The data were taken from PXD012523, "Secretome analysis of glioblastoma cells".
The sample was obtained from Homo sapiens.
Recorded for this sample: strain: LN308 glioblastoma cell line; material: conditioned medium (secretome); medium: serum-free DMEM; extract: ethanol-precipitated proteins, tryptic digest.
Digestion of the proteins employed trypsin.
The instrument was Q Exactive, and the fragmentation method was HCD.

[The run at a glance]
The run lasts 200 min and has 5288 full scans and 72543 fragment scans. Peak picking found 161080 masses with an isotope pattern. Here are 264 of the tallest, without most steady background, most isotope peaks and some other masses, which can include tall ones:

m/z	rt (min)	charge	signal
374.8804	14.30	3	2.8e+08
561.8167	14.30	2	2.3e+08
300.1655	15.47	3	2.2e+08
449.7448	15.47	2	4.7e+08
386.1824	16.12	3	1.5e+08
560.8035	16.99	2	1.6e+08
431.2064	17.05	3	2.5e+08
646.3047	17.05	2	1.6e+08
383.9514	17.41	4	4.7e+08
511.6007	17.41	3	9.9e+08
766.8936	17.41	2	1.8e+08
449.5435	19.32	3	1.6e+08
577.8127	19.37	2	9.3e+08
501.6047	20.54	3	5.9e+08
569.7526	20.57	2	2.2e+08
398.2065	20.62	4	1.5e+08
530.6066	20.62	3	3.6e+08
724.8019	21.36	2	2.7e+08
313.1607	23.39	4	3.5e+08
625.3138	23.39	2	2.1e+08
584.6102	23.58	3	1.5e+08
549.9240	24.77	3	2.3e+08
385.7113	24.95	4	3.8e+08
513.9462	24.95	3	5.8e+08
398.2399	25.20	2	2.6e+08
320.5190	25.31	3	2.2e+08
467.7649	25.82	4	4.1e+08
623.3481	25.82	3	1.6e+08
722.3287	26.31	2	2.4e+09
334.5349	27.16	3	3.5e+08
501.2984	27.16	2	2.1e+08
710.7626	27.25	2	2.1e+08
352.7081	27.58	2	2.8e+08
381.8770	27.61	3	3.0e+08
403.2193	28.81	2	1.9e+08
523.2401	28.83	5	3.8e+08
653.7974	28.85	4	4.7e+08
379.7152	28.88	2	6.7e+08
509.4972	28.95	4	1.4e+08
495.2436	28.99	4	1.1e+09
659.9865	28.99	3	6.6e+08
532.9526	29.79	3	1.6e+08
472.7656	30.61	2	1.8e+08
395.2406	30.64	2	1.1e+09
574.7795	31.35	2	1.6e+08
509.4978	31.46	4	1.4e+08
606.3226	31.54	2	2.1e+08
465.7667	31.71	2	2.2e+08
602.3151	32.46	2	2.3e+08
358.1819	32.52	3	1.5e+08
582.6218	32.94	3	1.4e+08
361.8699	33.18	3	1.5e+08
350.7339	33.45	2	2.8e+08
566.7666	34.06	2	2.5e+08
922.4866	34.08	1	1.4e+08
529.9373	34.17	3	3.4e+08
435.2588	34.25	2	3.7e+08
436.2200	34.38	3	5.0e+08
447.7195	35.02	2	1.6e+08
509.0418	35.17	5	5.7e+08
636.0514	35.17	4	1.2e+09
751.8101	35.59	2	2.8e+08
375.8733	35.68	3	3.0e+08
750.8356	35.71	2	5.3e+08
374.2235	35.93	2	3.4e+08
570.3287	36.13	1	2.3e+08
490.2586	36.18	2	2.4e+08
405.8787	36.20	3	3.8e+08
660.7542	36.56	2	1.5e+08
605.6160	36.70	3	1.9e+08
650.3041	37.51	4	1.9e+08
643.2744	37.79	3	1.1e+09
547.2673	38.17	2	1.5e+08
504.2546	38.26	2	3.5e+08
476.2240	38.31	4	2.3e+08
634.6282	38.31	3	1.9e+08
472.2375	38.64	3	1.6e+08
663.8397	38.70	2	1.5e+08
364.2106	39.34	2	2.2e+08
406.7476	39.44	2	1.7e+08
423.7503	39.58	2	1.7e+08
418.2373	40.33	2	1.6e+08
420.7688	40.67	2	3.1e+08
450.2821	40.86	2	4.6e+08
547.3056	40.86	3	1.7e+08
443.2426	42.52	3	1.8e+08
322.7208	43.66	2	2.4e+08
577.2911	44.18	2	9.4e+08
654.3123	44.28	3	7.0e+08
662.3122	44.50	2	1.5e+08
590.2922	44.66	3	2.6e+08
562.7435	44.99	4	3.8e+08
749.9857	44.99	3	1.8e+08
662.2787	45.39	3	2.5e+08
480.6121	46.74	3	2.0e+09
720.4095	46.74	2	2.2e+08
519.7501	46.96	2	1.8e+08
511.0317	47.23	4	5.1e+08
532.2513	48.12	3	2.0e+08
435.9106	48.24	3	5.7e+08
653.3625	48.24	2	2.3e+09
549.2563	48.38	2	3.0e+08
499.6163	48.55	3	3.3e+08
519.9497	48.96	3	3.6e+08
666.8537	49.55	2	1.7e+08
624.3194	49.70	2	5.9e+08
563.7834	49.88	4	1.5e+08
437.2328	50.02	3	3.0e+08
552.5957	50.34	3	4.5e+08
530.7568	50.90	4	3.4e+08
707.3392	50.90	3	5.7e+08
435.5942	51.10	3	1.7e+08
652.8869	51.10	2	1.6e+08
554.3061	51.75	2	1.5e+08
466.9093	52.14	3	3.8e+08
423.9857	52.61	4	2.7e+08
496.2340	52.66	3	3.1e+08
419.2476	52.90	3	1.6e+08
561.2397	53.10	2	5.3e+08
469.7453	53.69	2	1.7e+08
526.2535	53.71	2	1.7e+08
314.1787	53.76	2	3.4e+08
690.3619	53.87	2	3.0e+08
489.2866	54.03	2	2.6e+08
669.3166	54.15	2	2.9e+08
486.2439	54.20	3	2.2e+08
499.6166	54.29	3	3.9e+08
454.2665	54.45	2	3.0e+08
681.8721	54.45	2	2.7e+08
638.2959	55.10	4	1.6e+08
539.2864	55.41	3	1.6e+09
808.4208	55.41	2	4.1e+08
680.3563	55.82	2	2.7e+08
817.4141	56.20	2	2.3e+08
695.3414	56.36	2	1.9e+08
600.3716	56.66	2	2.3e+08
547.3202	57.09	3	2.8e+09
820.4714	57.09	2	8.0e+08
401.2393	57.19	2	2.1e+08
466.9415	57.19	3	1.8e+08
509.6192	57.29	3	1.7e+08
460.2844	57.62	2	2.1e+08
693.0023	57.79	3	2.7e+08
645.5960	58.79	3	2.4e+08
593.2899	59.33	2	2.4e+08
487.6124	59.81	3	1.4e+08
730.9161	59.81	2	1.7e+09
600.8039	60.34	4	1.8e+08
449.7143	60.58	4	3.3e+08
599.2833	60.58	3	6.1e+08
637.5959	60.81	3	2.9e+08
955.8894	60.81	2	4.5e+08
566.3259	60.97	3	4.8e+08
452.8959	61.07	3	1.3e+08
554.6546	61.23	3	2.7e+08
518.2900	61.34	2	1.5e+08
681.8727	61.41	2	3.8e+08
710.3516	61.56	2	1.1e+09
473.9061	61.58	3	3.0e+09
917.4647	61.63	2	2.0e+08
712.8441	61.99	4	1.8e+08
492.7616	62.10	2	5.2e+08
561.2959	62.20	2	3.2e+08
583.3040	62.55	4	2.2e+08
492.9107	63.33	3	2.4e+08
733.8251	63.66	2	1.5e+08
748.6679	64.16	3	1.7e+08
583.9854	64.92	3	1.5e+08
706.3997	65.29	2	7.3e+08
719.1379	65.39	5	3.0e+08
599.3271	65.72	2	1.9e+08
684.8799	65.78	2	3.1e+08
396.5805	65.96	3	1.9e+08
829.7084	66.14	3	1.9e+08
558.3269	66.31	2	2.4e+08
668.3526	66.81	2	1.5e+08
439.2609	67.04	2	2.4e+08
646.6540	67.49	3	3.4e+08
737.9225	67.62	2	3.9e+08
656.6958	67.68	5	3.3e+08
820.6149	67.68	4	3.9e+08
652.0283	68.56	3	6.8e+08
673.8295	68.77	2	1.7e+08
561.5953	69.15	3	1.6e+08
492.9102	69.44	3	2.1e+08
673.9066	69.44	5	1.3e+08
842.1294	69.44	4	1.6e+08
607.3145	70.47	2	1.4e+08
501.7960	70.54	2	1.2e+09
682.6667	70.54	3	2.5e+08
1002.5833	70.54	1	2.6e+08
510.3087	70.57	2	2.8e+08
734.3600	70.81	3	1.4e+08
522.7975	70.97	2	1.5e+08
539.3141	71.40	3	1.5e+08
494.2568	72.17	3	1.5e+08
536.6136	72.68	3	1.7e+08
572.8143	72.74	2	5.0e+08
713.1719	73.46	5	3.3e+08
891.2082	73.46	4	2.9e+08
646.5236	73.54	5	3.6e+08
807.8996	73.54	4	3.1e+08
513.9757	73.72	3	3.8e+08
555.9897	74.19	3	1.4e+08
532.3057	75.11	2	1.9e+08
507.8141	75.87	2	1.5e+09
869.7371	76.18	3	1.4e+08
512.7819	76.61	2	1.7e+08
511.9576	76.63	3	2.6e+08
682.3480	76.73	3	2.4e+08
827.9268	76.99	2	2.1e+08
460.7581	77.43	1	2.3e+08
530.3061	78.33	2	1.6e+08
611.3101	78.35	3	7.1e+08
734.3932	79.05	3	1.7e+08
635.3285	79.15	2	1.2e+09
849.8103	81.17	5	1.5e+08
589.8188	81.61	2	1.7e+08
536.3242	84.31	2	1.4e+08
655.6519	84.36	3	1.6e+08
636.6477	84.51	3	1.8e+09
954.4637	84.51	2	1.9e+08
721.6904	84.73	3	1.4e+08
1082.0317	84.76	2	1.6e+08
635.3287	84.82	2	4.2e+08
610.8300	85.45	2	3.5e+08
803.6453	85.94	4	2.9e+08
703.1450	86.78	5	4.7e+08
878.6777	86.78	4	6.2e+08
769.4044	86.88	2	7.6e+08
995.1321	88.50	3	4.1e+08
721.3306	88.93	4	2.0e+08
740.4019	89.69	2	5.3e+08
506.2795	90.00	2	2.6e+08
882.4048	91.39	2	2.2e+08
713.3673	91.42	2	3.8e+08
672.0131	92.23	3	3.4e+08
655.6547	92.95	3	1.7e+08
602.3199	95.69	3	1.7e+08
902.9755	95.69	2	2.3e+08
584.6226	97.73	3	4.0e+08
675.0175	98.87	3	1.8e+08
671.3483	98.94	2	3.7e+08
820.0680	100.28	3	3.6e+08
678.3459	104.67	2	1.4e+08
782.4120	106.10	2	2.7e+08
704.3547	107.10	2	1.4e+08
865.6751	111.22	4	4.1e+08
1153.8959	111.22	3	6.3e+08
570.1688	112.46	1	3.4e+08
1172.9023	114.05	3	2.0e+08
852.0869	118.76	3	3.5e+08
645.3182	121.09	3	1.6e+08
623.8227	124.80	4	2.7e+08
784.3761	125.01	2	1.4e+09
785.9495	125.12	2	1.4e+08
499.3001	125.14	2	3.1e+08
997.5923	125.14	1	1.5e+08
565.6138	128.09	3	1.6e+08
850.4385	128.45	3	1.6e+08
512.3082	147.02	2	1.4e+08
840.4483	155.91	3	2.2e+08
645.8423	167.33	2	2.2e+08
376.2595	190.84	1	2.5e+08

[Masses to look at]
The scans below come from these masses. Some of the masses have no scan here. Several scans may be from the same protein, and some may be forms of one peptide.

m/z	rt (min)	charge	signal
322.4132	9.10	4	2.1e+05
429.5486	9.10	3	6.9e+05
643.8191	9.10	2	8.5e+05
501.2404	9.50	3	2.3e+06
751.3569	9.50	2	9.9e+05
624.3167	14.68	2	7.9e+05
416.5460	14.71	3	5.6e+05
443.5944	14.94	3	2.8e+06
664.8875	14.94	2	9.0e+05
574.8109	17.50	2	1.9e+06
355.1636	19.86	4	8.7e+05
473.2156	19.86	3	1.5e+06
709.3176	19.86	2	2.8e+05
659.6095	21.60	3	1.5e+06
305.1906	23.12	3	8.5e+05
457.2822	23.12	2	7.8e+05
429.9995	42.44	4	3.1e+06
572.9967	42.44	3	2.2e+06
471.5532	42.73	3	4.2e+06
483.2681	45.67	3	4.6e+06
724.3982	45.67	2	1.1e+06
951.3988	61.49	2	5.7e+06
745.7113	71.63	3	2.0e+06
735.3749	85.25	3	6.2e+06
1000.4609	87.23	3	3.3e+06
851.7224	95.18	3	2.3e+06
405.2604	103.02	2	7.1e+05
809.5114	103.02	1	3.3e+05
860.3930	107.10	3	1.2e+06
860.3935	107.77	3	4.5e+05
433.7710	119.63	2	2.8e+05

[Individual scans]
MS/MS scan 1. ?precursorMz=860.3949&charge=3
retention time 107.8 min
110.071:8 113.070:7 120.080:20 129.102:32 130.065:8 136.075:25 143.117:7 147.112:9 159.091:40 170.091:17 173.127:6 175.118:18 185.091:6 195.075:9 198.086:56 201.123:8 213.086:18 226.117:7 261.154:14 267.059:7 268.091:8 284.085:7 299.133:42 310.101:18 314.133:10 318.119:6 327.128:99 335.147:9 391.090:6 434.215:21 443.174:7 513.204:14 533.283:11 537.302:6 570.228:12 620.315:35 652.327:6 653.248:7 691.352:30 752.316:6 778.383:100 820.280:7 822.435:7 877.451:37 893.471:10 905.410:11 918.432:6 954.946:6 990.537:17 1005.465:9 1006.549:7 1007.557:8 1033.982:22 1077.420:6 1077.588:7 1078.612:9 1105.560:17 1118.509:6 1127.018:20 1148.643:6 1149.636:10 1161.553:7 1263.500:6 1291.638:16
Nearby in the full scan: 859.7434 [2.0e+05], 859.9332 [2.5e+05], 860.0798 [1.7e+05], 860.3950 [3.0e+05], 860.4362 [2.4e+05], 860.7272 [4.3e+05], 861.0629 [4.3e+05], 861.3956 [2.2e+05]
Interpreted peaks: a1 = 113.070 | immonium W = 159.091 | a2 = 170.091 | int(TV-CO) = 173.127 | y1 = 175.118 | b2 = 198.086 | int(TV) = 201.123 | a3 = 299.133 | b3-NH3 = 310.101 | y2-NH3 = 318.119 | b3 = 327.128 | y2 = 335.147 | int(C[Carbamidomethyl]DD) = 391.090 | y3 = 434.215 | b4 = 513.204 | y4 = 533.283 | b5 = 570.228 | y5 = 620.315 | y6 = 691.352 | y7 = 778.383 | y8 = 877.451 | y15++ = 905.410 | y16++ = 954.946 | y9 = 990.537 | y17++ = 1005.465 | y18++ = 1033.982 | y10 = 1105.560 | y19-NH3++ = 1118.509 | y19++ = 1127.018 | y11 = 1291.638
Top candidate: [Delta:H(2)C(2)]-NGEWGTVC[Carbamidomethyl]DDKWDLVSASVVC[Carbamidomethyl]R
P(correct): 90%
Source protein: Lysyl oxidase homolog 2 (LOXL2, Q9Y4K0)

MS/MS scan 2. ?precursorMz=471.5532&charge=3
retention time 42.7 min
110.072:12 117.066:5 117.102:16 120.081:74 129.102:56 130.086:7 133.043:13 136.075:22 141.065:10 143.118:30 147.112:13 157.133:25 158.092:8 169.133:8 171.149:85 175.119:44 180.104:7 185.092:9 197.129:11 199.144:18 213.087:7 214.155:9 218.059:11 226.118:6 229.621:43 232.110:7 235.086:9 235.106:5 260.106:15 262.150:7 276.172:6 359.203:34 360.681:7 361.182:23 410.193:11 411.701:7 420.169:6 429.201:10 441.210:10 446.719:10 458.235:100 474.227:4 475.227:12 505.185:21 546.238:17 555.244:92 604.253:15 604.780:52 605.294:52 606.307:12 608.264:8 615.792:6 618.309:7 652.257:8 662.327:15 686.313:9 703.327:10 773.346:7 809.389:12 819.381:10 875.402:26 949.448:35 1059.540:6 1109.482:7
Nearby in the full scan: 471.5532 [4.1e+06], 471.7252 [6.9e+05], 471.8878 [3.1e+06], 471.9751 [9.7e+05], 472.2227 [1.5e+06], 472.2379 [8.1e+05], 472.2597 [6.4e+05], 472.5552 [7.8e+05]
Interpreted peaks: immonium F = 120.081 | immonium C(cam) = 133.043 | y1-NH3 = 158.092 | a2 = 171.149 | y1 = 175.119 | b2 = 199.144 | int(C[Carbamidomethyl]G) = 218.059 | y4++ = 229.621 | int(VC[Carbamidomethyl]-CO) = 232.110 | int(VC[Carbamidomethyl]) = 260.106 | y3 = 361.182 | y4-NH3 = 441.210 | y4 = 458.235 | b5 = 604.253 | y6 = 662.327 | y7 = 809.389 | b10 = 1109.482
Top candidate: VVC[Carbamidomethyl]GM[Carbamidomethyl]FGFPGER
P(correct): 60%
Also possible: [Carbamidomethyl]-VVC[Carbamidomethyl]GMFGFPGER - 15%
The site of the modification is ambiguous.
Source protein: Lysyl oxidase homolog 2 (LOXL2, Q9Y4K0), if the peptide is right

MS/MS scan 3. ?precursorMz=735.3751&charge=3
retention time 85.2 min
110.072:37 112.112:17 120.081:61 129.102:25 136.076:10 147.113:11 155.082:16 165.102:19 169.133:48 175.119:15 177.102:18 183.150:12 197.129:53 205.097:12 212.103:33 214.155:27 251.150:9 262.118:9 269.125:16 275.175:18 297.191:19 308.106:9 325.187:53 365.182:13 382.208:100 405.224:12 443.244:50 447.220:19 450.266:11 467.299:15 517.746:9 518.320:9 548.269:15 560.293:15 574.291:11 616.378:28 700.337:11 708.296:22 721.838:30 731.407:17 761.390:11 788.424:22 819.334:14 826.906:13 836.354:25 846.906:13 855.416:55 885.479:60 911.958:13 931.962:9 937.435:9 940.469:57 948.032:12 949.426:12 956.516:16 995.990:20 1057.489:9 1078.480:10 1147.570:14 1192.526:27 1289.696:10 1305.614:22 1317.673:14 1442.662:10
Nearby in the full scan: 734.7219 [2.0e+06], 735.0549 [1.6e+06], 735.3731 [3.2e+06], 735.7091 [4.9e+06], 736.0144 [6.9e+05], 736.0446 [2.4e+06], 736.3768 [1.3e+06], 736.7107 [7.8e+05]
Interpreted peaks: immonium H = 110.072 | a1 = 112.112 | y1-H2O = 129.102 | y1 = 147.113 | int(GP) = 155.082 | a2 = 169.133 | b2 = 197.129 | int(IH) = 251.150 | a3 = 297.191 | b3 = 325.187 | b4-NH3 = 365.182 | b4 = 382.208 | int(GPIH) = 405.224 | y4 = 447.220 | y5 = 548.269 | y6 = 708.296 | y12++ = 721.838 | y7-NH3 = 819.334 | y14++ = 826.906 | y7 = 836.354 | y15-NH3++ = 846.906 | y15++ = 855.416 | y16++ = 911.958 | y17-NH3++ = 931.962 | y17++ = 940.469 | y18-NH3++ = 995.990 | y9 = 1078.480 | y10 = 1192.526 | y11 = 1305.614 | y12 = 1442.662
Top candidate: [Delta:H(2)C(2)]-LGQGIGPIHLNEIQC[Carbamidomethyl]TGNEK
P(correct): 90%
Source protein: Lysyl oxidase homolog 2 (LOXL2, Q9Y4K0)

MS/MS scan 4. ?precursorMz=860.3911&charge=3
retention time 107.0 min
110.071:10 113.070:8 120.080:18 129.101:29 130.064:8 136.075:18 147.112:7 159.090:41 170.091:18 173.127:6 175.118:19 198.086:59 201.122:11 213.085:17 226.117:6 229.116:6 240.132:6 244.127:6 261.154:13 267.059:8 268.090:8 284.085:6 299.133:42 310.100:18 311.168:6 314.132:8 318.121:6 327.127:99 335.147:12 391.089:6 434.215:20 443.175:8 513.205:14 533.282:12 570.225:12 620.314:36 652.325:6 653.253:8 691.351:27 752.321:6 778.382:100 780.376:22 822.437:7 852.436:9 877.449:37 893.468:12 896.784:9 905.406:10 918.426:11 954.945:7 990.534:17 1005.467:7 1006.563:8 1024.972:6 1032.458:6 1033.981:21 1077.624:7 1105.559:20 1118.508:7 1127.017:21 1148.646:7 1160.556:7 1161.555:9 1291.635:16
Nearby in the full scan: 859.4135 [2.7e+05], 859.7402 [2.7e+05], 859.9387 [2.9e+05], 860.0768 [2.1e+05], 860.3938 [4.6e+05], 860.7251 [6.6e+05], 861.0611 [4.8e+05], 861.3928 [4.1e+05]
Same precursor as scan 1. The peaks in common include scan 1's y9, y10, y11, y15++, y16++, y17++, y18++ and y19++.
Interpreted peaks: a1 = 113.070 | immonium W = 159.090 | a2 = 170.091 | int(TV-CO) = 173.127 | y1 = 175.118 | b2 = 198.086 | int(TV) = 201.122 | int(DL) = 229.116 | int(DK) = 244.127 | a3 = 299.133 | b3-NH3 = 310.100 | y2-NH3 = 318.121 | b3 = 327.127 | y2 = 335.147 | int(C[Carbamidomethyl]DD) = 391.089 | y3 = 434.215 | b4 = 513.205 | y4 = 533.282 | b5 = 570.225 | y5 = 620.314 | y6 = 691.351 | y7 = 778.382 | y8 = 877.449 | y15++ = 905.406 | y16++ = 954.945 | y9 = 990.534 | y17++ = 1005.467 | y18-H2O++ = 1024.972 | y18++ = 1033.981 | y10 = 1105.559 | y19-NH3++ = 1118.508 | y19++ = 1127.017 | y11 = 1291.635
Top candidate: [Delta:H(2)C(2)]-NGEWGTVC[Carbamidomethyl]DDKWDLVSASVVC[Carbamidomethyl]R
P(correct): 90%
Source protein: Lysyl oxidase homolog 2 (LOXL2, Q9Y4K0)

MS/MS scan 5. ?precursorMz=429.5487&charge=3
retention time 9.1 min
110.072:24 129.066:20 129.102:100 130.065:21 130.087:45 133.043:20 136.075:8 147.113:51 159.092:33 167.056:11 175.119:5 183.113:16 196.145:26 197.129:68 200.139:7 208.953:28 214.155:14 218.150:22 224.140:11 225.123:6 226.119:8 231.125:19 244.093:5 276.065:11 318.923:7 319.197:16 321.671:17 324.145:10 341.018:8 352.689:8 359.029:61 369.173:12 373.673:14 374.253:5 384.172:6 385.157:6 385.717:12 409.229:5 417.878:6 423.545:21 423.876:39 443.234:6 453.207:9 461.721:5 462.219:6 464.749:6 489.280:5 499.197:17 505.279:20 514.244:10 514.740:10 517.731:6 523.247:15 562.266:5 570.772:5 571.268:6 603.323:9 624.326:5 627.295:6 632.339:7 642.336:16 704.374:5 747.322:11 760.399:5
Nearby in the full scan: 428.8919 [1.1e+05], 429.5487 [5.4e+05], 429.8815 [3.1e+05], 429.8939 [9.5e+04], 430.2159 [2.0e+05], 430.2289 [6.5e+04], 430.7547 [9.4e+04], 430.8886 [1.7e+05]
Interpreted peaks: immonium H = 110.072 | y1-H2O = 129.102 | y1-NH3 = 130.087 | immonium C(cam) = 133.043 | y1 = 147.113 | immonium W = 159.092 | y2-H2O = 200.139 | a2 = 214.155 | y2 = 218.150 | b2-H2O = 224.140 | b2-NH3 = 225.123 | int(C[Carbamidomethyl]D) = 276.065 | y3 = 319.197 | y5++ = 321.671 | int(HW) = 324.145 | b3-H2O = 384.172 | b3-NH3 = 385.157 | y6++ = 385.717 | precursor-H2O+++ = 423.545 | precursor-NH3+++ = 423.876 | y7++ = 443.234 | b4-H2O = 499.197 | y4 = 505.279 | y8-H2O++ = 514.244 | y8-NH3++ = 514.740 | y8++ = 523.247 | b9++ = 570.772 | b9++ M+1 = 571.268 | y5-H2O = 624.326 | b5-H2O = 627.295 | y5 = 642.336
Top candidate: QIC[Carbamidomethyl]DKHWTAK
P(correct): 99%
Source protein: Lysyl oxidase homolog 2 (LOXL2, Q9Y4K0)

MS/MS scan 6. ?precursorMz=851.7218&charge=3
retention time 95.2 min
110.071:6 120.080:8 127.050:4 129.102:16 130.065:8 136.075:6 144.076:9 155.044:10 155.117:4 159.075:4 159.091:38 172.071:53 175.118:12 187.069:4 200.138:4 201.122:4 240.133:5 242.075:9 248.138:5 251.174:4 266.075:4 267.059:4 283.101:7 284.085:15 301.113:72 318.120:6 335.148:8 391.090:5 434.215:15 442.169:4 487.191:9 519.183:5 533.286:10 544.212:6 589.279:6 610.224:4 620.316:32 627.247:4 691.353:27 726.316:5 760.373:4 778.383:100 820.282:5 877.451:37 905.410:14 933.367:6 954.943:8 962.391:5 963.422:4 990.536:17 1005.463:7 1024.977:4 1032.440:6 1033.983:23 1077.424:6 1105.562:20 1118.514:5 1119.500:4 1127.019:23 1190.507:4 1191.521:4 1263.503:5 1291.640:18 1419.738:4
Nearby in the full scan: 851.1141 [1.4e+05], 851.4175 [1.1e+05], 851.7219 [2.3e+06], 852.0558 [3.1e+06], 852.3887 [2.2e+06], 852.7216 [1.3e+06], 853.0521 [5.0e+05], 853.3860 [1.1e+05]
Compared with scan 4, the neutral mass is about 26.01 Da lighter. Recurring here: scan 4's y9, y10, y11, y15++, y16++, y17++, y18++ and y19++. Shifted by that mass: that scan's b3 to 301.113, b4 to 487.191, b5 to 544.212.
Interpreted peaks: a2 = 144.076 | b2-NH3 = 155.044 | int(GT) = 159.075 | immonium W = 159.091 | b2 = 172.071 | y1 = 175.118 | int(GE) = 187.069 | int(TV) = 201.122 | b3-H2O = 283.101 | b3-NH3 = 284.085 | b3 = 301.113 | y2-NH3 = 318.120 | y2 = 335.148 | int(C[Carbamidomethyl]DD) = 391.090 | y3 = 434.215 | b4 = 487.191 | int(C[Carbamidomethyl]DDK) = 519.183 | y4 = 533.286 | b5 = 544.212 | y5 = 620.316 | b6-H2O = 627.247 | y6 = 691.353 | b7-H2O = 726.316 | y7-H2O = 760.373 | y7 = 778.383 | y8 = 877.451 | y15++ = 905.410 | y16++ = 954.943 | y9 = 990.536 | y17++ = 1005.463 | y18-H2O++ = 1024.977 | y18++ = 1033.983 | y10 = 1105.562 | y19-NH3++ = 1118.514 | y19++ = 1127.019 | y11 = 1291.640 | y12 = 1419.738
Top candidate: NGEWGTVC[Carbamidomethyl]DDKWDLVSASVVC[Carbamidomethyl]R
P(correct): 99%
Source protein: Lysyl oxidase homolog 2 (LOXL2, Q9Y4K0)

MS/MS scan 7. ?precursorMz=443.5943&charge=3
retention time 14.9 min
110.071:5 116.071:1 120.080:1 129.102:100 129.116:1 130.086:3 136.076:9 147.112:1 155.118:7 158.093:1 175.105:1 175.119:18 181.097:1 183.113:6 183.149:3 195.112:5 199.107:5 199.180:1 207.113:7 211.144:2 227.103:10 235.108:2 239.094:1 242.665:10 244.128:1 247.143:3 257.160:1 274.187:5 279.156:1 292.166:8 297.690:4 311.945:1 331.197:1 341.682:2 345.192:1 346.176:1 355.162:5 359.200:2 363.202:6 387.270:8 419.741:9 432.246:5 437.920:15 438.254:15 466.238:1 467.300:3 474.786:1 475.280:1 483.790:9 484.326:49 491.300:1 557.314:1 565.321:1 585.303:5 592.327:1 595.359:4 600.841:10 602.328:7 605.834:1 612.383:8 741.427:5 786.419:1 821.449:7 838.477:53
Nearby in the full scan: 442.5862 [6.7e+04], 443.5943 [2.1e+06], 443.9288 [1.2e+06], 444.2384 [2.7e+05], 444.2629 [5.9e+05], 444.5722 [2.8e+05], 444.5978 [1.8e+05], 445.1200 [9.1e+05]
Interpreted peaks: immonium Y = 136.076 | y1-NH3 = 158.093 | y1 = 175.119 | b2-NH3 = 183.113 | int(PL-CO) = 183.149 | int(PE-CO) = 199.107 | int(AY-CO) = 207.113 | int(PL) = 211.144 | int(PE) = 227.103 | int(AY) = 235.108 | y4++ = 242.665 | y2-NH3 = 257.160 | y2 = 274.187 | int(YK) = 292.166 | b3-H2O = 345.192 | b3-NH3 = 346.176 | int(PEQ) = 355.162 | b6++ = 359.200 | b3 = 363.202 | y3 = 387.270 | y7++ = 419.741 | precursor-NH3+++ = 437.920 | precursor-NH3+++ M+1 = 438.254 | y4-NH3 = 467.300 | y8-H2O++ = 474.786 | y8-NH3++ = 475.280 | y8++ = 483.790 | y4 = 484.326 | b4 = 491.300 | y9++ = 565.321 | y10-NH3++ = 592.327 | y5-NH3 = 595.359 | y10++ = 600.841 | y5 = 612.383 | y6 = 741.427 | y7-NH3 = 821.449 | y7 = 838.477
Top candidate: KAYKPEQPLVR
P(correct): 99%
Source protein: Lysyl oxidase homolog 2 (LOXL2, Q9Y4K0)

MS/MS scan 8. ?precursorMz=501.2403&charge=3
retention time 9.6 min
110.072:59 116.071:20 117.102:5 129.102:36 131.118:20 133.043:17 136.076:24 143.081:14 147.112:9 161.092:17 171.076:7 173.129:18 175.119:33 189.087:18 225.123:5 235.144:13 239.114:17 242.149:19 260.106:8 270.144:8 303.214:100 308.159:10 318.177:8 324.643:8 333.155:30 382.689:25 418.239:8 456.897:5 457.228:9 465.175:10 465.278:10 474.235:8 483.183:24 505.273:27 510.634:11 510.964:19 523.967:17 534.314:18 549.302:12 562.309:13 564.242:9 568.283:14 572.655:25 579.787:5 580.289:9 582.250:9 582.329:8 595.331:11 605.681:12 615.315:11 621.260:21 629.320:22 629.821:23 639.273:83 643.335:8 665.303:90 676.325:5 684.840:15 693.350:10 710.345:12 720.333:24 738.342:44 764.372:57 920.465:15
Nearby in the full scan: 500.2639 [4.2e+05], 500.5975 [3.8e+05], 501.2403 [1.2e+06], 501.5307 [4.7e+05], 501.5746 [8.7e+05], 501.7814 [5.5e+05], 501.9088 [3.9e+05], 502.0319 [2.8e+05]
Interpreted peaks: immonium H = 110.072 | immonium C(cam) = 133.043 | y1 = 175.119 | b2 = 239.114 | int(VC[Carbamidomethyl]) = 260.106 | y2 = 303.214 | y5-NH3++ = 324.643 | y5++ = 333.155 | y6++ = 382.689 | y3 = 418.239 | b4-H2O = 465.175 | b4 = 483.183 | y4 = 505.273 | b5-H2O = 564.242 | b5 = 582.250 | b6-H2O = 621.260 | b6 = 639.273 | y5 = 665.303 | a7 = 710.345 | b7-H2O = 720.333 | b7 = 738.342 | y6 = 764.372 | y8 = 920.465
Top candidate: HTEDVGVVC[Carbamidomethyl]SDKR
P(correct): 99%
Source protein: Lysyl oxidase homolog 2 (LOXL2, Q9Y4K0)

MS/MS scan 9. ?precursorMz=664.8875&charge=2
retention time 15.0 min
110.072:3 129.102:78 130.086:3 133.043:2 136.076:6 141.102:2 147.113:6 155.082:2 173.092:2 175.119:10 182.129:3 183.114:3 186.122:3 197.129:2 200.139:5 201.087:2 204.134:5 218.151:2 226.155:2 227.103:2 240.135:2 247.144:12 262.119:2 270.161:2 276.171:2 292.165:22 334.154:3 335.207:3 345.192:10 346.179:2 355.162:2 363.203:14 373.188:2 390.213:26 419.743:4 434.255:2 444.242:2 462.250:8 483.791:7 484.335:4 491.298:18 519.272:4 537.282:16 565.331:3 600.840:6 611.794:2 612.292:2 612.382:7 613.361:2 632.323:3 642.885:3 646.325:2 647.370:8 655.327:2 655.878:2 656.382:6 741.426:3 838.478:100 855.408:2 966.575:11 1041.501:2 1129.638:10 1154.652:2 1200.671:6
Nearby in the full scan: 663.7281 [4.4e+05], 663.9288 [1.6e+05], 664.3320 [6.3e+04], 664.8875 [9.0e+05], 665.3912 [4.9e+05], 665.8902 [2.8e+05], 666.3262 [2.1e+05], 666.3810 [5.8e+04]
The same neutral mass as scan 7, in a different charge state and at about the same time. Recurring here: that scan's b4, y1, y5, y6, y7, y7++, y8++ and y10++.
Interpreted peaks: immonium Y = 136.076 | y1 = 175.119 | b2-H2O = 182.129 | b2-NH3 = 183.114 | b2 = 200.139 | int(KP) = 226.155 | int(PE) = 227.103 | int(YK) = 292.165 | a3 = 335.207 | b3-H2O = 345.192 | b3-NH3 = 346.179 | int(PEQ) = 355.162 | b3 = 363.203 | y7++ = 419.743 | y8++ = 483.791 | b4 = 491.298 | y10++ = 600.840 | y5 = 612.382 | precursor-H2O++ = 655.878 | y6 = 741.426 | y7 = 838.478 | y8 = 966.575 | y9 = 1129.638 | b10 = 1154.652 | y10 = 1200.671
Top candidate: KAYKPEQPLVR
P(correct): 99%
Source protein: Lysyl oxidase homolog 2 (LOXL2, Q9Y4K0)

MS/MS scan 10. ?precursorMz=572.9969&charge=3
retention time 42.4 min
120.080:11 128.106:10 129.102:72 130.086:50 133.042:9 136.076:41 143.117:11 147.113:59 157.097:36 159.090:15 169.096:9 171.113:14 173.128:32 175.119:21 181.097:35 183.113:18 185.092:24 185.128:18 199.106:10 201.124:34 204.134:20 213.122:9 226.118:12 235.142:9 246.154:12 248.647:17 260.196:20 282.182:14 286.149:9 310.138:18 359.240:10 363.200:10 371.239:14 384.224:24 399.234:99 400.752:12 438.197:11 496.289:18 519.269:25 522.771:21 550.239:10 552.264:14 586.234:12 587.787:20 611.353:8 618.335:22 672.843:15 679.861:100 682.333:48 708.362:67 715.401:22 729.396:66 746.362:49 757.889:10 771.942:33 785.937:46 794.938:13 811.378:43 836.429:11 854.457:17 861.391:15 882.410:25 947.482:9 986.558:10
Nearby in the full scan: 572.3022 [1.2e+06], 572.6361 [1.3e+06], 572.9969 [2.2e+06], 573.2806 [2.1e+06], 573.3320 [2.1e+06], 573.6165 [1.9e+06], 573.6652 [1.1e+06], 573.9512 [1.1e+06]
Interpreted peaks: y1-H2O = 129.102 | y1-NH3 = 130.086 | immonium Y = 136.076 | y1 = 147.113 | y2 = 260.196 | y7++ = 400.752 | b6 = 618.335 | b13++ = 679.861 | b14++ = 729.396 | b15++ = 785.937 | y9 = 986.558
Top candidate: LRGGAYIGEGRVEVLK
P(correct): 90%
Source protein: Lysyl oxidase homolog 2 (LOXL2, Q9Y4K0)
Likely interfering peptide: RELPPDQAEYC[Carbamidomethyl]IAR, 3+, precursor 573.28. Ions: y1 = 175.119 | y2 = 246.154 | b2 = 286.149 | y3 = 359.240 | b3 = 399.234 | b4 = 496.289 | y4 = 519.269 | y5 = 682.333 | b6 = 708.362 | y6 = 811.378 | b7 = 836.429 | y7 = 882.410

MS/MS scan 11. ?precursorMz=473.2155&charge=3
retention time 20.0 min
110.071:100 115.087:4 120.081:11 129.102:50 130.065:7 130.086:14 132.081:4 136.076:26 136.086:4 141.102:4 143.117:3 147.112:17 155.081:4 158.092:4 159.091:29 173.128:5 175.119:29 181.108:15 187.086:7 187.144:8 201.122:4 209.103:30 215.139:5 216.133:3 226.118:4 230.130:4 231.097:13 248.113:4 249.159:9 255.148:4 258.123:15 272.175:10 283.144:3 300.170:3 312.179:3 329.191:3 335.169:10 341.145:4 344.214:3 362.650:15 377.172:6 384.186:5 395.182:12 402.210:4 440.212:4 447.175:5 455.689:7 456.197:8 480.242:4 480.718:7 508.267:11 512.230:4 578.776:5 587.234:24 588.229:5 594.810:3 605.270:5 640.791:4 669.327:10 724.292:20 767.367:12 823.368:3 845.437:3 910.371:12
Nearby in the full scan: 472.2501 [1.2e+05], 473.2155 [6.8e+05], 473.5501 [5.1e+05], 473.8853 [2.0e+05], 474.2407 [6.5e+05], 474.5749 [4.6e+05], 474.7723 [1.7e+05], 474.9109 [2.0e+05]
Interpreted peaks: immonium H = 110.071 | y1-NH3 = 158.092 | immonium W = 159.091 | y1 = 175.119 | a2 = 181.108 | b2 = 209.103 | int(AW-CO) = 230.130 | int(AW) = 258.123 | int(WI-CO) = 272.175 | int(WI) = 300.170 | y2 = 312.179 | y5++ = 362.650 | b3-H2O = 377.172 | b3 = 395.182 | y6-NH3++ = 447.175 | y6++ = 455.689 | b4 = 508.267 | y7++ = 512.230 | y4 = 587.234 | y8++ = 605.270 | y9++ = 640.791 | y5 = 724.292 | y6 = 910.371
Top candidate: HAWIWHDC[Carbamidomethyl]HR
P(correct): 99%
Source protein: Lysyl oxidase homolog 2 (LOXL2, Q9Y4K0)

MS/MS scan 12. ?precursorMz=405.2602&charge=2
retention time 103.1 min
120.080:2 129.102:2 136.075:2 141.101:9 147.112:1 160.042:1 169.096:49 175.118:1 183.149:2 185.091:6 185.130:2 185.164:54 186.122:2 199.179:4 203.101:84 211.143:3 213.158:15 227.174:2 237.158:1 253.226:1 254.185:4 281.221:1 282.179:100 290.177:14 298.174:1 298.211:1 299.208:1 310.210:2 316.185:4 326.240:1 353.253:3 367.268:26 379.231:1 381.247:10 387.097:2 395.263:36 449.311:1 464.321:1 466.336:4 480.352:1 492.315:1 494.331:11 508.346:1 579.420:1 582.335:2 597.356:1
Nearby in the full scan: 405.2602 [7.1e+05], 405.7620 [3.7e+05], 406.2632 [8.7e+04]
Interpreted peaks: y2-H2O = 185.091 | a2 = 185.164 | y2 = 203.101 | b2 = 213.158 | int(LPA) = 282.179 | y3-H2O = 298.174 | int(ALL) = 298.211 | b3 = 310.210 | y3 = 316.185 | a4 = 353.253 | b4 = 381.247 | int(LPAL) = 395.263 | a5 = 466.336 | int(PALLP) = 492.315 | b5 = 494.331 | y6 = 597.356
Top candidate: VLPALLPS
P(correct): 99%
Source protein: Fumarylacetoacetase (FAH, P16930)

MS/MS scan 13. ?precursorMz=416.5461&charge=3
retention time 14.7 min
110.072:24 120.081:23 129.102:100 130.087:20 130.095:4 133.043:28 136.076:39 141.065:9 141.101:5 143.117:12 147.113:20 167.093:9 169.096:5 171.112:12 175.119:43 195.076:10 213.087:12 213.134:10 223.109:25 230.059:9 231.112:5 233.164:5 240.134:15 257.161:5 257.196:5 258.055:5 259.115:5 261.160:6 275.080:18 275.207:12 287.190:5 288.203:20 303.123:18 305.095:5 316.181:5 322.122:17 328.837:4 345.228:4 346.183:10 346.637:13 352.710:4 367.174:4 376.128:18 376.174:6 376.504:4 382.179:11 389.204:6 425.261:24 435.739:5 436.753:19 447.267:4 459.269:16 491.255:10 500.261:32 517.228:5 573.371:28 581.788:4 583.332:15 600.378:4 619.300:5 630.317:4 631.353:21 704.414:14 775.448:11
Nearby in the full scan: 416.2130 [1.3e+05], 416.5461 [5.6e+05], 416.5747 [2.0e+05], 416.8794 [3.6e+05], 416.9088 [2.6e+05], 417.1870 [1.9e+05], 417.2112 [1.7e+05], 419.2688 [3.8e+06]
Interpreted peaks: y1-H2O = 129.102 | y1-NH3 = 130.087 | a1 = 133.043 | y1 = 147.113 | y2-H2O = 257.196 | b2-NH3 = 258.055 | b2 = 275.080 | y2 = 275.207 | y5++ = 287.190 | y6++ = 352.710 | b3 = 376.128 | y8++ = 436.753 | y5 = 573.371 | y6 = 704.414 | y7 = 775.448
Top candidate: C[Carbamidomethyl]NTPAMGLQKK
P(correct): 99%
Source protein: Lysyl oxidase homolog 2 (LOXL2, Q9Y4K0)

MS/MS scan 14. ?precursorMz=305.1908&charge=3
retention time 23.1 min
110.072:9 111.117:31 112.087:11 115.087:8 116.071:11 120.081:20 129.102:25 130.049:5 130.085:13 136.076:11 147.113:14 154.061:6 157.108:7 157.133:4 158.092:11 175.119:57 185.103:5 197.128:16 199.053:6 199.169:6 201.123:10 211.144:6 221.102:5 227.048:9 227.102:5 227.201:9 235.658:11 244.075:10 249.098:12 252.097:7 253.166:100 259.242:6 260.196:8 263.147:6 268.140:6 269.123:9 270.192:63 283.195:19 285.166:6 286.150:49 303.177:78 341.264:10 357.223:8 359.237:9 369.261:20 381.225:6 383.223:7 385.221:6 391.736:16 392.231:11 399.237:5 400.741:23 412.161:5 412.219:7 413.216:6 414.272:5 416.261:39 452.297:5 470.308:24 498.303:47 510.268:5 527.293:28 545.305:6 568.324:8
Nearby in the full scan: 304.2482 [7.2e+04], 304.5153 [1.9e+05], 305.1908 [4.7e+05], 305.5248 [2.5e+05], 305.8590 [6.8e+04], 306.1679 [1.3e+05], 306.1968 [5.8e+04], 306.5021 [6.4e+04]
Interpreted peaks: immonium R-NH3 = 112.087 | y1-H2O = 157.108 | y1-NH3 = 158.092 | y1 = 175.119 | b2-NH3 = 253.166 | b2 = 270.192 | y2-H2O = 285.166 | y2-NH3 = 286.150 | y2 = 303.177 | a3 = 341.264 | b3 = 369.261 | int(RVE) = 385.221 | y6-H2O++ = 391.736 | y6-NH3++ = 392.231 | y3-NH3 = 399.237 | y6++ = 400.741 | y3 = 416.261 | a4 = 470.308 | b4 = 498.303 | y4-H2O = 527.293 | y4 = 545.305
Top candidate: LRVELQR
P(correct): 99%
Source protein: Beta-1,4-galactosyltransferase 4 (B4GALT4, O60513) (or a close relative)

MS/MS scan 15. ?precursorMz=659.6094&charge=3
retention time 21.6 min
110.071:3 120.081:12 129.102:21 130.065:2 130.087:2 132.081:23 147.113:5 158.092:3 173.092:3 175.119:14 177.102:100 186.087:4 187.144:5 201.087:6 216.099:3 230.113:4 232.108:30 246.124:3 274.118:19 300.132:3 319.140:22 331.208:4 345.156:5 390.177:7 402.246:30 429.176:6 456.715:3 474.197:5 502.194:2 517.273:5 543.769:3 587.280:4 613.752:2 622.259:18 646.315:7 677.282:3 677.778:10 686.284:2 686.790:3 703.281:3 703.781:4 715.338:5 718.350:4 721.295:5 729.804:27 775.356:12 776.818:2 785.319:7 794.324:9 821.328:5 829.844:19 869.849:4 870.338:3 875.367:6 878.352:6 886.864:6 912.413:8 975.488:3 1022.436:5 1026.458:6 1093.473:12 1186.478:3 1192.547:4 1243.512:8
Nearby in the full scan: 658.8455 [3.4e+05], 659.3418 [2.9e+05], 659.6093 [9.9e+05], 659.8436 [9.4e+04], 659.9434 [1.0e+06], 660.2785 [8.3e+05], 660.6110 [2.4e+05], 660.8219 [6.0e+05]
Interpreted peaks: immonium H = 110.071 | immonium F = 120.081 | y1-NH3 = 158.092 | int(AE-CO) = 173.092 | y1 = 175.119 | a1 = 177.102 | int(NA) = 186.087 | int(AE) = 201.087 | int(SQ) = 216.099 | b2 = 319.140 | y3 = 331.208 | b3 = 390.177 | y4 = 402.246 | y8++ = 456.715 | b4-NH3 = 502.194 | y5 = 517.273 | y11-NH3++ = 613.752 | y11++ = 622.259 | y6 = 646.315 | y12-H2O++ = 677.282 | y12-NH3++ = 677.778 | y12++ = 686.284 | y12++ M+1 = 686.790 | y13-NH3++ = 721.295 | y13++ = 729.804 | y7 = 775.356 | y14-H2O++ = 785.319 | y14++ = 794.324 | y15-NH3++ = 821.328 | y15++ = 829.844 | y16-NH3++ = 878.352 | y16++ = 886.864 | y8 = 912.413 | y9 = 1026.458 | y11 = 1243.512
Top candidate: [Carbamidomethyl]-FNAESQGC[Carbamidomethyl]NHEEDAGVR
P(correct): 80%
Source protein: Lysyl oxidase homolog 2 (LOXL2, Q9Y4K0), if the peptide is right

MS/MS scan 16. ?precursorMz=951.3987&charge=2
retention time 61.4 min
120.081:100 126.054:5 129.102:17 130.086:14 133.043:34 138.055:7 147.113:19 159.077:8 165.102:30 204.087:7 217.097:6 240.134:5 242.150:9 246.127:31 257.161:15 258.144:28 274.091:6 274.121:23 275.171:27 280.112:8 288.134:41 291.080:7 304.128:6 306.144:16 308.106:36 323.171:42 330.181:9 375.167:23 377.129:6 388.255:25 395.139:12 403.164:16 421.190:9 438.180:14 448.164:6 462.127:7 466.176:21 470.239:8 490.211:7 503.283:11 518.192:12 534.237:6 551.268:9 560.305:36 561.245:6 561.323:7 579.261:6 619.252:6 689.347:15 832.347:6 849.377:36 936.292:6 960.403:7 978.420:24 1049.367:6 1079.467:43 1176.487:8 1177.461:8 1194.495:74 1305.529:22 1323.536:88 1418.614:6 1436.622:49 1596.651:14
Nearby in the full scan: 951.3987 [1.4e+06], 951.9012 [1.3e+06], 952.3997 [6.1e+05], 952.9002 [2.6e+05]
Interpreted peaks: immonium F = 120.081 | y1-H2O = 129.102 | y1-NH3 = 130.086 | immonium C(cam) = 133.043 | y1 = 147.113 | b2 = 159.077 | int(IQ) = 242.150 | int(C[Carbamidomethyl]L-CO) = 246.127 | y2-H2O = 257.161 | y2-NH3 = 258.144 | int(C[Carbamidomethyl]L) = 274.121 | y2 = 275.171 | int(FC[Carbamidomethyl]-CO) = 280.112 | b3-H2O = 288.134 | b3 = 306.144 | int(FC[Carbamidomethyl]) = 308.106 | int(SFC[Carbamidomethyl]-H2O) = 377.129 | y3 = 388.255 | int(SFC[Carbamidomethyl]) = 395.139 | int(C[Carbamidomethyl]LE) = 403.164 | int(FC[Carbamidomethyl]L) = 421.190 | a4 = 438.180 | b4-H2O = 448.164 | int(C[Carbamidomethyl]EGD) = 462.127 | b4 = 466.176 | y4 = 503.283 | int(C[Carbamidomethyl]LED) = 518.192 | a5 = 551.268 | y5 = 560.305 | b5-H2O = 561.245 | b5 = 579.261 | y6 = 689.347 | y7-NH3 = 832.347 | y7 = 849.377 | y8-H2O = 960.403 | y8 = 978.420 | y9 = 1079.467 | y10-H2O = 1176.487 | y10-NH3 = 1177.461 | y10 = 1194.495 | y11-H2O = 1305.529 | y11 = 1323.536 | y12-H2O = 1418.614 | y12 = 1436.622 | y13 = 1596.651
Top candidate: ASFC[Carbamidomethyl]LEDTEC[Carbamidomethyl]EGDIQK
P(correct): 99%
Source protein: Lysyl oxidase homolog 2 (LOXL2, Q9Y4K0)

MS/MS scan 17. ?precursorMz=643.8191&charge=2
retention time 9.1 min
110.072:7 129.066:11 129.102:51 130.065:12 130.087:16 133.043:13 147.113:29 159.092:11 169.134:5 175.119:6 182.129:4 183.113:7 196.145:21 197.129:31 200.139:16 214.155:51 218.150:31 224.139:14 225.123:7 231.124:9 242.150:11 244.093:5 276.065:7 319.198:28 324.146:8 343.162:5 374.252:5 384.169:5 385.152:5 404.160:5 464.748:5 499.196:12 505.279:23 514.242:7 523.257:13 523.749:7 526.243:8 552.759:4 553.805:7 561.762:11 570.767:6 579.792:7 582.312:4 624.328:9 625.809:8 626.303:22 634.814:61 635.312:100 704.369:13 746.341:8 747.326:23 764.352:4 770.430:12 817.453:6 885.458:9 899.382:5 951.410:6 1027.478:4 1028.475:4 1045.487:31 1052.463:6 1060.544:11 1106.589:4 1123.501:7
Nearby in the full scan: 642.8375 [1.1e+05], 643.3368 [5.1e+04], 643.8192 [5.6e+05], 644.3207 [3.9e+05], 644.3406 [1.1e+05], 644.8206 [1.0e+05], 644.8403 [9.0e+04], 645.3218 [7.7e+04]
Same neutral mass as scan 5, in a different charge state and at about the same time. Shared peaks include scan 5's b9++, y1, y2, y3 and y4.
Interpreted peaks: immonium H = 110.072 | y1-H2O = 129.102 | y1-NH3 = 130.087 | immonium C(cam) = 133.043 | y1 = 147.113 | immonium W = 159.092 | y2-H2O = 200.139 | a2 = 214.155 | y2 = 218.150 | b2-H2O = 224.139 | b2-NH3 = 225.123 | b2 = 242.150 | int(C[Carbamidomethyl]D) = 276.065 | y3 = 319.198 | int(HW) = 324.146 | b3-H2O = 384.169 | b3-NH3 = 385.152 | int(C[Carbamidomethyl]DK) = 404.160 | b4-H2O = 499.196 | y4 = 505.279 | y8-H2O++ = 514.242 | b8-H2O++ = 526.243 | b9-H2O++ = 561.762 | b9++ = 570.767 | y9++ = 579.792 | y5-H2O = 624.328 | precursor-H2O++ = 634.814 | precursor-NH3++ = 635.312 | b6-H2O = 764.352 | y6 = 770.430 | y7 = 885.458 | b7-NH3 = 951.410 | y8-H2O = 1027.478 | y8-H2O M+1 = 1028.475 | y8 = 1045.487 | b8-NH3 = 1052.463 | b9-NH3 = 1123.501
Top candidate: QIC[Carbamidomethyl]DKHWTAK
P(correct): 99%
Source protein: Lysyl oxidase homolog 2 (LOXL2, Q9Y4K0)

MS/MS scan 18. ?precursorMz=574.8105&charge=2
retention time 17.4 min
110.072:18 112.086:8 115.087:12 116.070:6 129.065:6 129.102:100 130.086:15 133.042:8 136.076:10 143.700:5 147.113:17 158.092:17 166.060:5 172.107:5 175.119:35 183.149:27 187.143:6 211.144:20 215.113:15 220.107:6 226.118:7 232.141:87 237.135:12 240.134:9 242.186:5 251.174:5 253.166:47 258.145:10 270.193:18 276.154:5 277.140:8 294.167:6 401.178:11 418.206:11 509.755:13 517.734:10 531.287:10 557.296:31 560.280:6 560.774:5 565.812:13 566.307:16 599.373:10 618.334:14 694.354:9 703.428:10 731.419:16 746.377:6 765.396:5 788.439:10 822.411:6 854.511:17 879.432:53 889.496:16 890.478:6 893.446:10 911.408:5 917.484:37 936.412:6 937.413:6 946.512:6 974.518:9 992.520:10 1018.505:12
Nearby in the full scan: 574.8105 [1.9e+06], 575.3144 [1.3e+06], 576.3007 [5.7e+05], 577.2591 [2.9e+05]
Interpreted peaks: immonium R-NH3 = 112.086 | int(GA) = 129.065 | immonium Y = 136.076 | y1-NH3 = 158.092 | y1 = 175.119 | y2-NH3 = 215.113 | y2 = 232.141 | b2-NH3 = 253.166 | b2 = 270.193 | y4-NH3 = 401.178 | y4 = 418.206 | y10-NH3++ = 509.755 | y5 = 531.287 | precursor-H2O++ = 565.812 | precursor-NH3++ = 566.307 | b6 = 618.334 | y6 = 694.354 | a7 = 703.428 | b7 = 731.419 | y7 = 765.396 | b8 = 788.439 | y8 = 822.411 | y9 = 879.432 | b9 = 917.484 | a10 = 946.512 | b10 = 974.518 | y10-NH3 = 1018.505
Top candidate: LRGGAYIGEGR
P(correct): 99%
Source protein: Lysyl oxidase homolog 2 (LOXL2, Q9Y4K0)

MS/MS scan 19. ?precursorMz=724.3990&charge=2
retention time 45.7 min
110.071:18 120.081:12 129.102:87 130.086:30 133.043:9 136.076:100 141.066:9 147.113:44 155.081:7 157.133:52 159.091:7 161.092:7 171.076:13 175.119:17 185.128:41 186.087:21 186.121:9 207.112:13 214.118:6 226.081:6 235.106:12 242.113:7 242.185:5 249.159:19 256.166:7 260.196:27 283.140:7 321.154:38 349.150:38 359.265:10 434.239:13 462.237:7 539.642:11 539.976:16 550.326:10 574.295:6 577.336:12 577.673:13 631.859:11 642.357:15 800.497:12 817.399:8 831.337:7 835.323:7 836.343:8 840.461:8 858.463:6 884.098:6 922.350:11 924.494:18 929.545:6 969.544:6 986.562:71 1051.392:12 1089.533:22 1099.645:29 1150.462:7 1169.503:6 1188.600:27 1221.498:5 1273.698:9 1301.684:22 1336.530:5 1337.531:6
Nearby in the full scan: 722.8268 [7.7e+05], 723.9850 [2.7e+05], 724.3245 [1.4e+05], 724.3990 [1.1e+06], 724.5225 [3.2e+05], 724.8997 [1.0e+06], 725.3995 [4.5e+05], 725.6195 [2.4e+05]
Against scan 10, the neutral mass is about 269.19 Da lighter. Recurring here: that scan's y1, y2 and y9. Shifted by that mass: that scan's b6 to 349.150 (b4 here).
Interpreted peaks: y1-H2O = 129.102 | y1-NH3 = 130.086 | immonium Y = 136.076 | y1 = 147.113 | b3 = 186.087 | int(AY-CO) = 207.112 | int(AY) = 235.106 | y2-H2O = 242.185 | y2 = 260.196 | a4 = 321.154 | b4 = 349.150 | y3 = 359.265 | a5 = 434.239 | b5 = 462.237 | y10++ = 550.326 | y11++ = 631.859 | y7 = 800.497 | y8 = 929.545 | y9-NH3 = 969.544 | y9 = 986.562 | b11 = 1089.533 | y10 = 1099.645 | b12 = 1188.600 | b13 = 1301.684
Top candidate: GGAYIGEGRVEVLK
P(correct): 99%
Source protein: Lysyl oxidase homolog 2 (LOXL2, Q9Y4K0)

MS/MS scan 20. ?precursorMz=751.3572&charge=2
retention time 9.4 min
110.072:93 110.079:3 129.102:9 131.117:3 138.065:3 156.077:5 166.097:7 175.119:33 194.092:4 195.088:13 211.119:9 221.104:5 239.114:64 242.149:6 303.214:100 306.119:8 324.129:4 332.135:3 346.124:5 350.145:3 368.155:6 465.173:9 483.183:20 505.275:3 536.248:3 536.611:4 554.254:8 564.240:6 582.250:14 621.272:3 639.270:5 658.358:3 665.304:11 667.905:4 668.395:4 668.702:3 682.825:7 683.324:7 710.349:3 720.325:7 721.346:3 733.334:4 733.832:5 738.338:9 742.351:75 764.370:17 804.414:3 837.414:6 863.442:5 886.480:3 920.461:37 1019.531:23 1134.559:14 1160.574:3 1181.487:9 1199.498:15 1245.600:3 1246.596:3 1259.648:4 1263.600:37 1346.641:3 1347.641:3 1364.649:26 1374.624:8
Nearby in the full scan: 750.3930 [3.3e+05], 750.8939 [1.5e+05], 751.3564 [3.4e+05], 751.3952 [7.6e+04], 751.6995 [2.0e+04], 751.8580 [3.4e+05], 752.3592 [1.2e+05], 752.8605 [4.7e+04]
The same neutral mass as scan 8, at another charge and at about the same time. The peaks in common include scan 8's b6, b7, y1, y2, y4, y5, y6 and y8.
Interpreted peaks: immonium H = 110.072 | y1 = 175.119 | a2 = 211.119 | b2-H2O = 221.104 | b2 = 239.114 | y2 = 303.214 | int(TED) = 346.124 | b3-H2O = 350.145 | b3 = 368.155 | b4-H2O = 465.173 | b4 = 483.183 | y4 = 505.275 | a5 = 554.254 | b5-H2O = 564.240 | b5 = 582.250 | b6 = 639.270 | y5 = 665.304 | y12++ = 682.825 | y12++ M+1 = 683.324 | a7 = 710.349 | b7-H2O = 720.325 | b7 = 738.338 | precursor-H2O++ = 742.351 | y6 = 764.370 | b8 = 837.414 | y7 = 863.442 | y8 = 920.461 | y9 = 1019.531 | y10 = 1134.559 | b11-H2O = 1181.487 | b11 = 1199.498 | y11-H2O = 1245.600 | y11-H2O M+1 = 1246.596 | y11 = 1263.600 | y12-H2O = 1346.641 | y12-H2O M+1 = 1347.641 | y12 = 1364.649
Top candidate: HTEDVGVVC[Carbamidomethyl]SDKR
P(correct): 99%
Source protein: Lysyl oxidase homolog 2 (LOXL2, Q9Y4K0)

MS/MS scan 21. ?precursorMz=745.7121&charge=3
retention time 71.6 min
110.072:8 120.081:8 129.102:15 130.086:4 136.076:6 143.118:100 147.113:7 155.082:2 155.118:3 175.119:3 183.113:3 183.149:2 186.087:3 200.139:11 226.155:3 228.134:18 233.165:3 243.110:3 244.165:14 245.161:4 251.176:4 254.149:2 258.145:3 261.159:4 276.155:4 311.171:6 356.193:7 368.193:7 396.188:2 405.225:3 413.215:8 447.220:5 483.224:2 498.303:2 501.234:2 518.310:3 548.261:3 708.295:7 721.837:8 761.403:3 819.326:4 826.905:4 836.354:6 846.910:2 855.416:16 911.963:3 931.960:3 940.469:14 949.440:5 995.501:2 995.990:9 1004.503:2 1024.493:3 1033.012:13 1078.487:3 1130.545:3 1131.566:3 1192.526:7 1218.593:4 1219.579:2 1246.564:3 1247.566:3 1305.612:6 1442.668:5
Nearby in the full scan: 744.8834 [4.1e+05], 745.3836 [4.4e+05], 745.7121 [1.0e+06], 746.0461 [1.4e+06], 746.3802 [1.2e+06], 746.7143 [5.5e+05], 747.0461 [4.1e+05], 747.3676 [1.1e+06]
Interpreted peaks: -
Top candidate: none found

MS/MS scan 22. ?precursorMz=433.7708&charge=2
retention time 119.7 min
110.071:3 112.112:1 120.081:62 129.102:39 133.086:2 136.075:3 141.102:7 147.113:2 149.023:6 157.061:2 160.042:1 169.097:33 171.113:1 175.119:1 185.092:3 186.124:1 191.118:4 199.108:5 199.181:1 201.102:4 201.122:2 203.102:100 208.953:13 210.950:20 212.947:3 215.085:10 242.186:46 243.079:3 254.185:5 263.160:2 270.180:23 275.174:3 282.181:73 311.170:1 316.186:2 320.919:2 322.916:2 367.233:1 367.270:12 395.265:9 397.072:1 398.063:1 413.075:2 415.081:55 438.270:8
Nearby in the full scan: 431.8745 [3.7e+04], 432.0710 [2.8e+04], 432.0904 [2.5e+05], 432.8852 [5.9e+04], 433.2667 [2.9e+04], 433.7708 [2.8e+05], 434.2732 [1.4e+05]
Compared with scan 12, this peptide measures about 57.02 Da heavier. Recurring here: that scan's y2 and y3. Moved by the same mass: scan 12's b2 to 270.180, b3 to 367.233, b4 to 438.270.
Interpreted peaks: a1 = 129.102 | y2-H2O = 185.092 | y2 = 203.102 | a2 = 242.186 | b2 = 270.180 | int(LPA) = 282.181 | y3 = 316.186 | b3 = 367.233 | int(LPAL) = 395.265 | b4 = 438.270
Top candidate: [Carbamidomethyl]-VLPALLPS
P(correct): 55%
Source protein: Fumarylacetoacetase (FAH, P16930), if the peptide is right

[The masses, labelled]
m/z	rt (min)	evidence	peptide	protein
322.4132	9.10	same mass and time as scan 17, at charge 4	QIC[Carbamidomethyl]DKHWTAK	LOXL2
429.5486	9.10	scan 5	QIC[Carbamidomethyl]DKHWTAK	LOXL2
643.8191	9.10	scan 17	QIC[Carbamidomethyl]DKHWTAK	LOXL2
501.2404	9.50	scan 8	HTEDVGVVC[Carbamidomethyl]SDKR	LOXL2
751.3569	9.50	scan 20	HTEDVGVVC[Carbamidomethyl]SDKR	LOXL2
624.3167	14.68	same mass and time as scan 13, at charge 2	C[Carbamidomethyl]NTPAMGLQKK	LOXL2
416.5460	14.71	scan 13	C[Carbamidomethyl]NTPAMGLQKK	LOXL2
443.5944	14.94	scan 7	KAYKPEQPLVR	LOXL2
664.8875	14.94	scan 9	KAYKPEQPLVR	LOXL2
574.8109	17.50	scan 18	LRGGAYIGEGR	LOXL2
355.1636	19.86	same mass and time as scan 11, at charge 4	HAWIWHDC[Carbamidomethyl]HR	LOXL2
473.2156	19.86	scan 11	HAWIWHDC[Carbamidomethyl]HR	LOXL2
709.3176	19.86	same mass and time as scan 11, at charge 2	HAWIWHDC[Carbamidomethyl]HR	LOXL2
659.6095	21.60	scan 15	[Carbamidomethyl]-FNAESQGC[Carbamidomethyl]NHEEDAGVR (uncertain)	LOXL2, if the peptide is right
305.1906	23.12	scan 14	LRVELQR	B4GALT4 (or a close relative)
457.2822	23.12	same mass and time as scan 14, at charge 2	LRVELQR	B4GALT4 (or a close relative)
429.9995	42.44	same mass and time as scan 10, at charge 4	LRGGAYIGEGRVEVLK	LOXL2
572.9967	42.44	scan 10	LRGGAYIGEGRVEVLK	LOXL2
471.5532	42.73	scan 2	VVC[Carbamidomethyl]GM[Carbamidomethyl]FGFPGER (uncertain)	LOXL2, if the peptide is right
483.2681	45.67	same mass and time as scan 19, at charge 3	GGAYIGEGRVEVLK	LOXL2
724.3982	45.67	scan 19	GGAYIGEGRVEVLK	LOXL2
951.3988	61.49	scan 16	ASFC[Carbamidomethyl]LEDTEC[Carbamidomethyl]EGDIQK	LOXL2
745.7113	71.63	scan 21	unknown	-
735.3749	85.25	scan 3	[Delta:H(2)C(2)]-LGQGIGPIHLNEIQC[Carbamidomethyl]TGNEK	LOXL2
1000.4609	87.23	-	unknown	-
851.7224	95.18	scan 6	NGEWGTVC[Carbamidomethyl]DDKWDLVSASVVC[Carbamidomethyl]R	LOXL2
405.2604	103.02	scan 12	VLPALLPS	FAH
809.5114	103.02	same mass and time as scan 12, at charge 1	VLPALLPS	FAH
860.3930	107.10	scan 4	[Delta:H(2)C(2)]-NGEWGTVC[Carbamidomethyl]DDKWDLVSASVVC[Carbamidomethyl]R	LOXL2
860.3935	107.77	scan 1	[Delta:H(2)C(2)]-NGEWGTVC[Carbamidomethyl]DDKWDLVSASVVC[Carbamidomethyl]R	LOXL2
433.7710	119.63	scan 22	[Carbamidomethyl]-VLPALLPS (uncertain)	FAH, if the peptide is right

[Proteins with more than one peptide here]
- Scans 1, 3, 4, 5, 6, 7, 8, 9, 10, 11, 13, 16, 17, 18, 19 and 20: 11 peptides of Lysyl oxidase homolog 2 (LOXL2, Q9Y4K0). These scans cover residues 150-162, 216-225, 317-365, 381-400, 424-434, 618-627 and 654-669 of its 774 residues. Scans 2 and 15 may belong here too.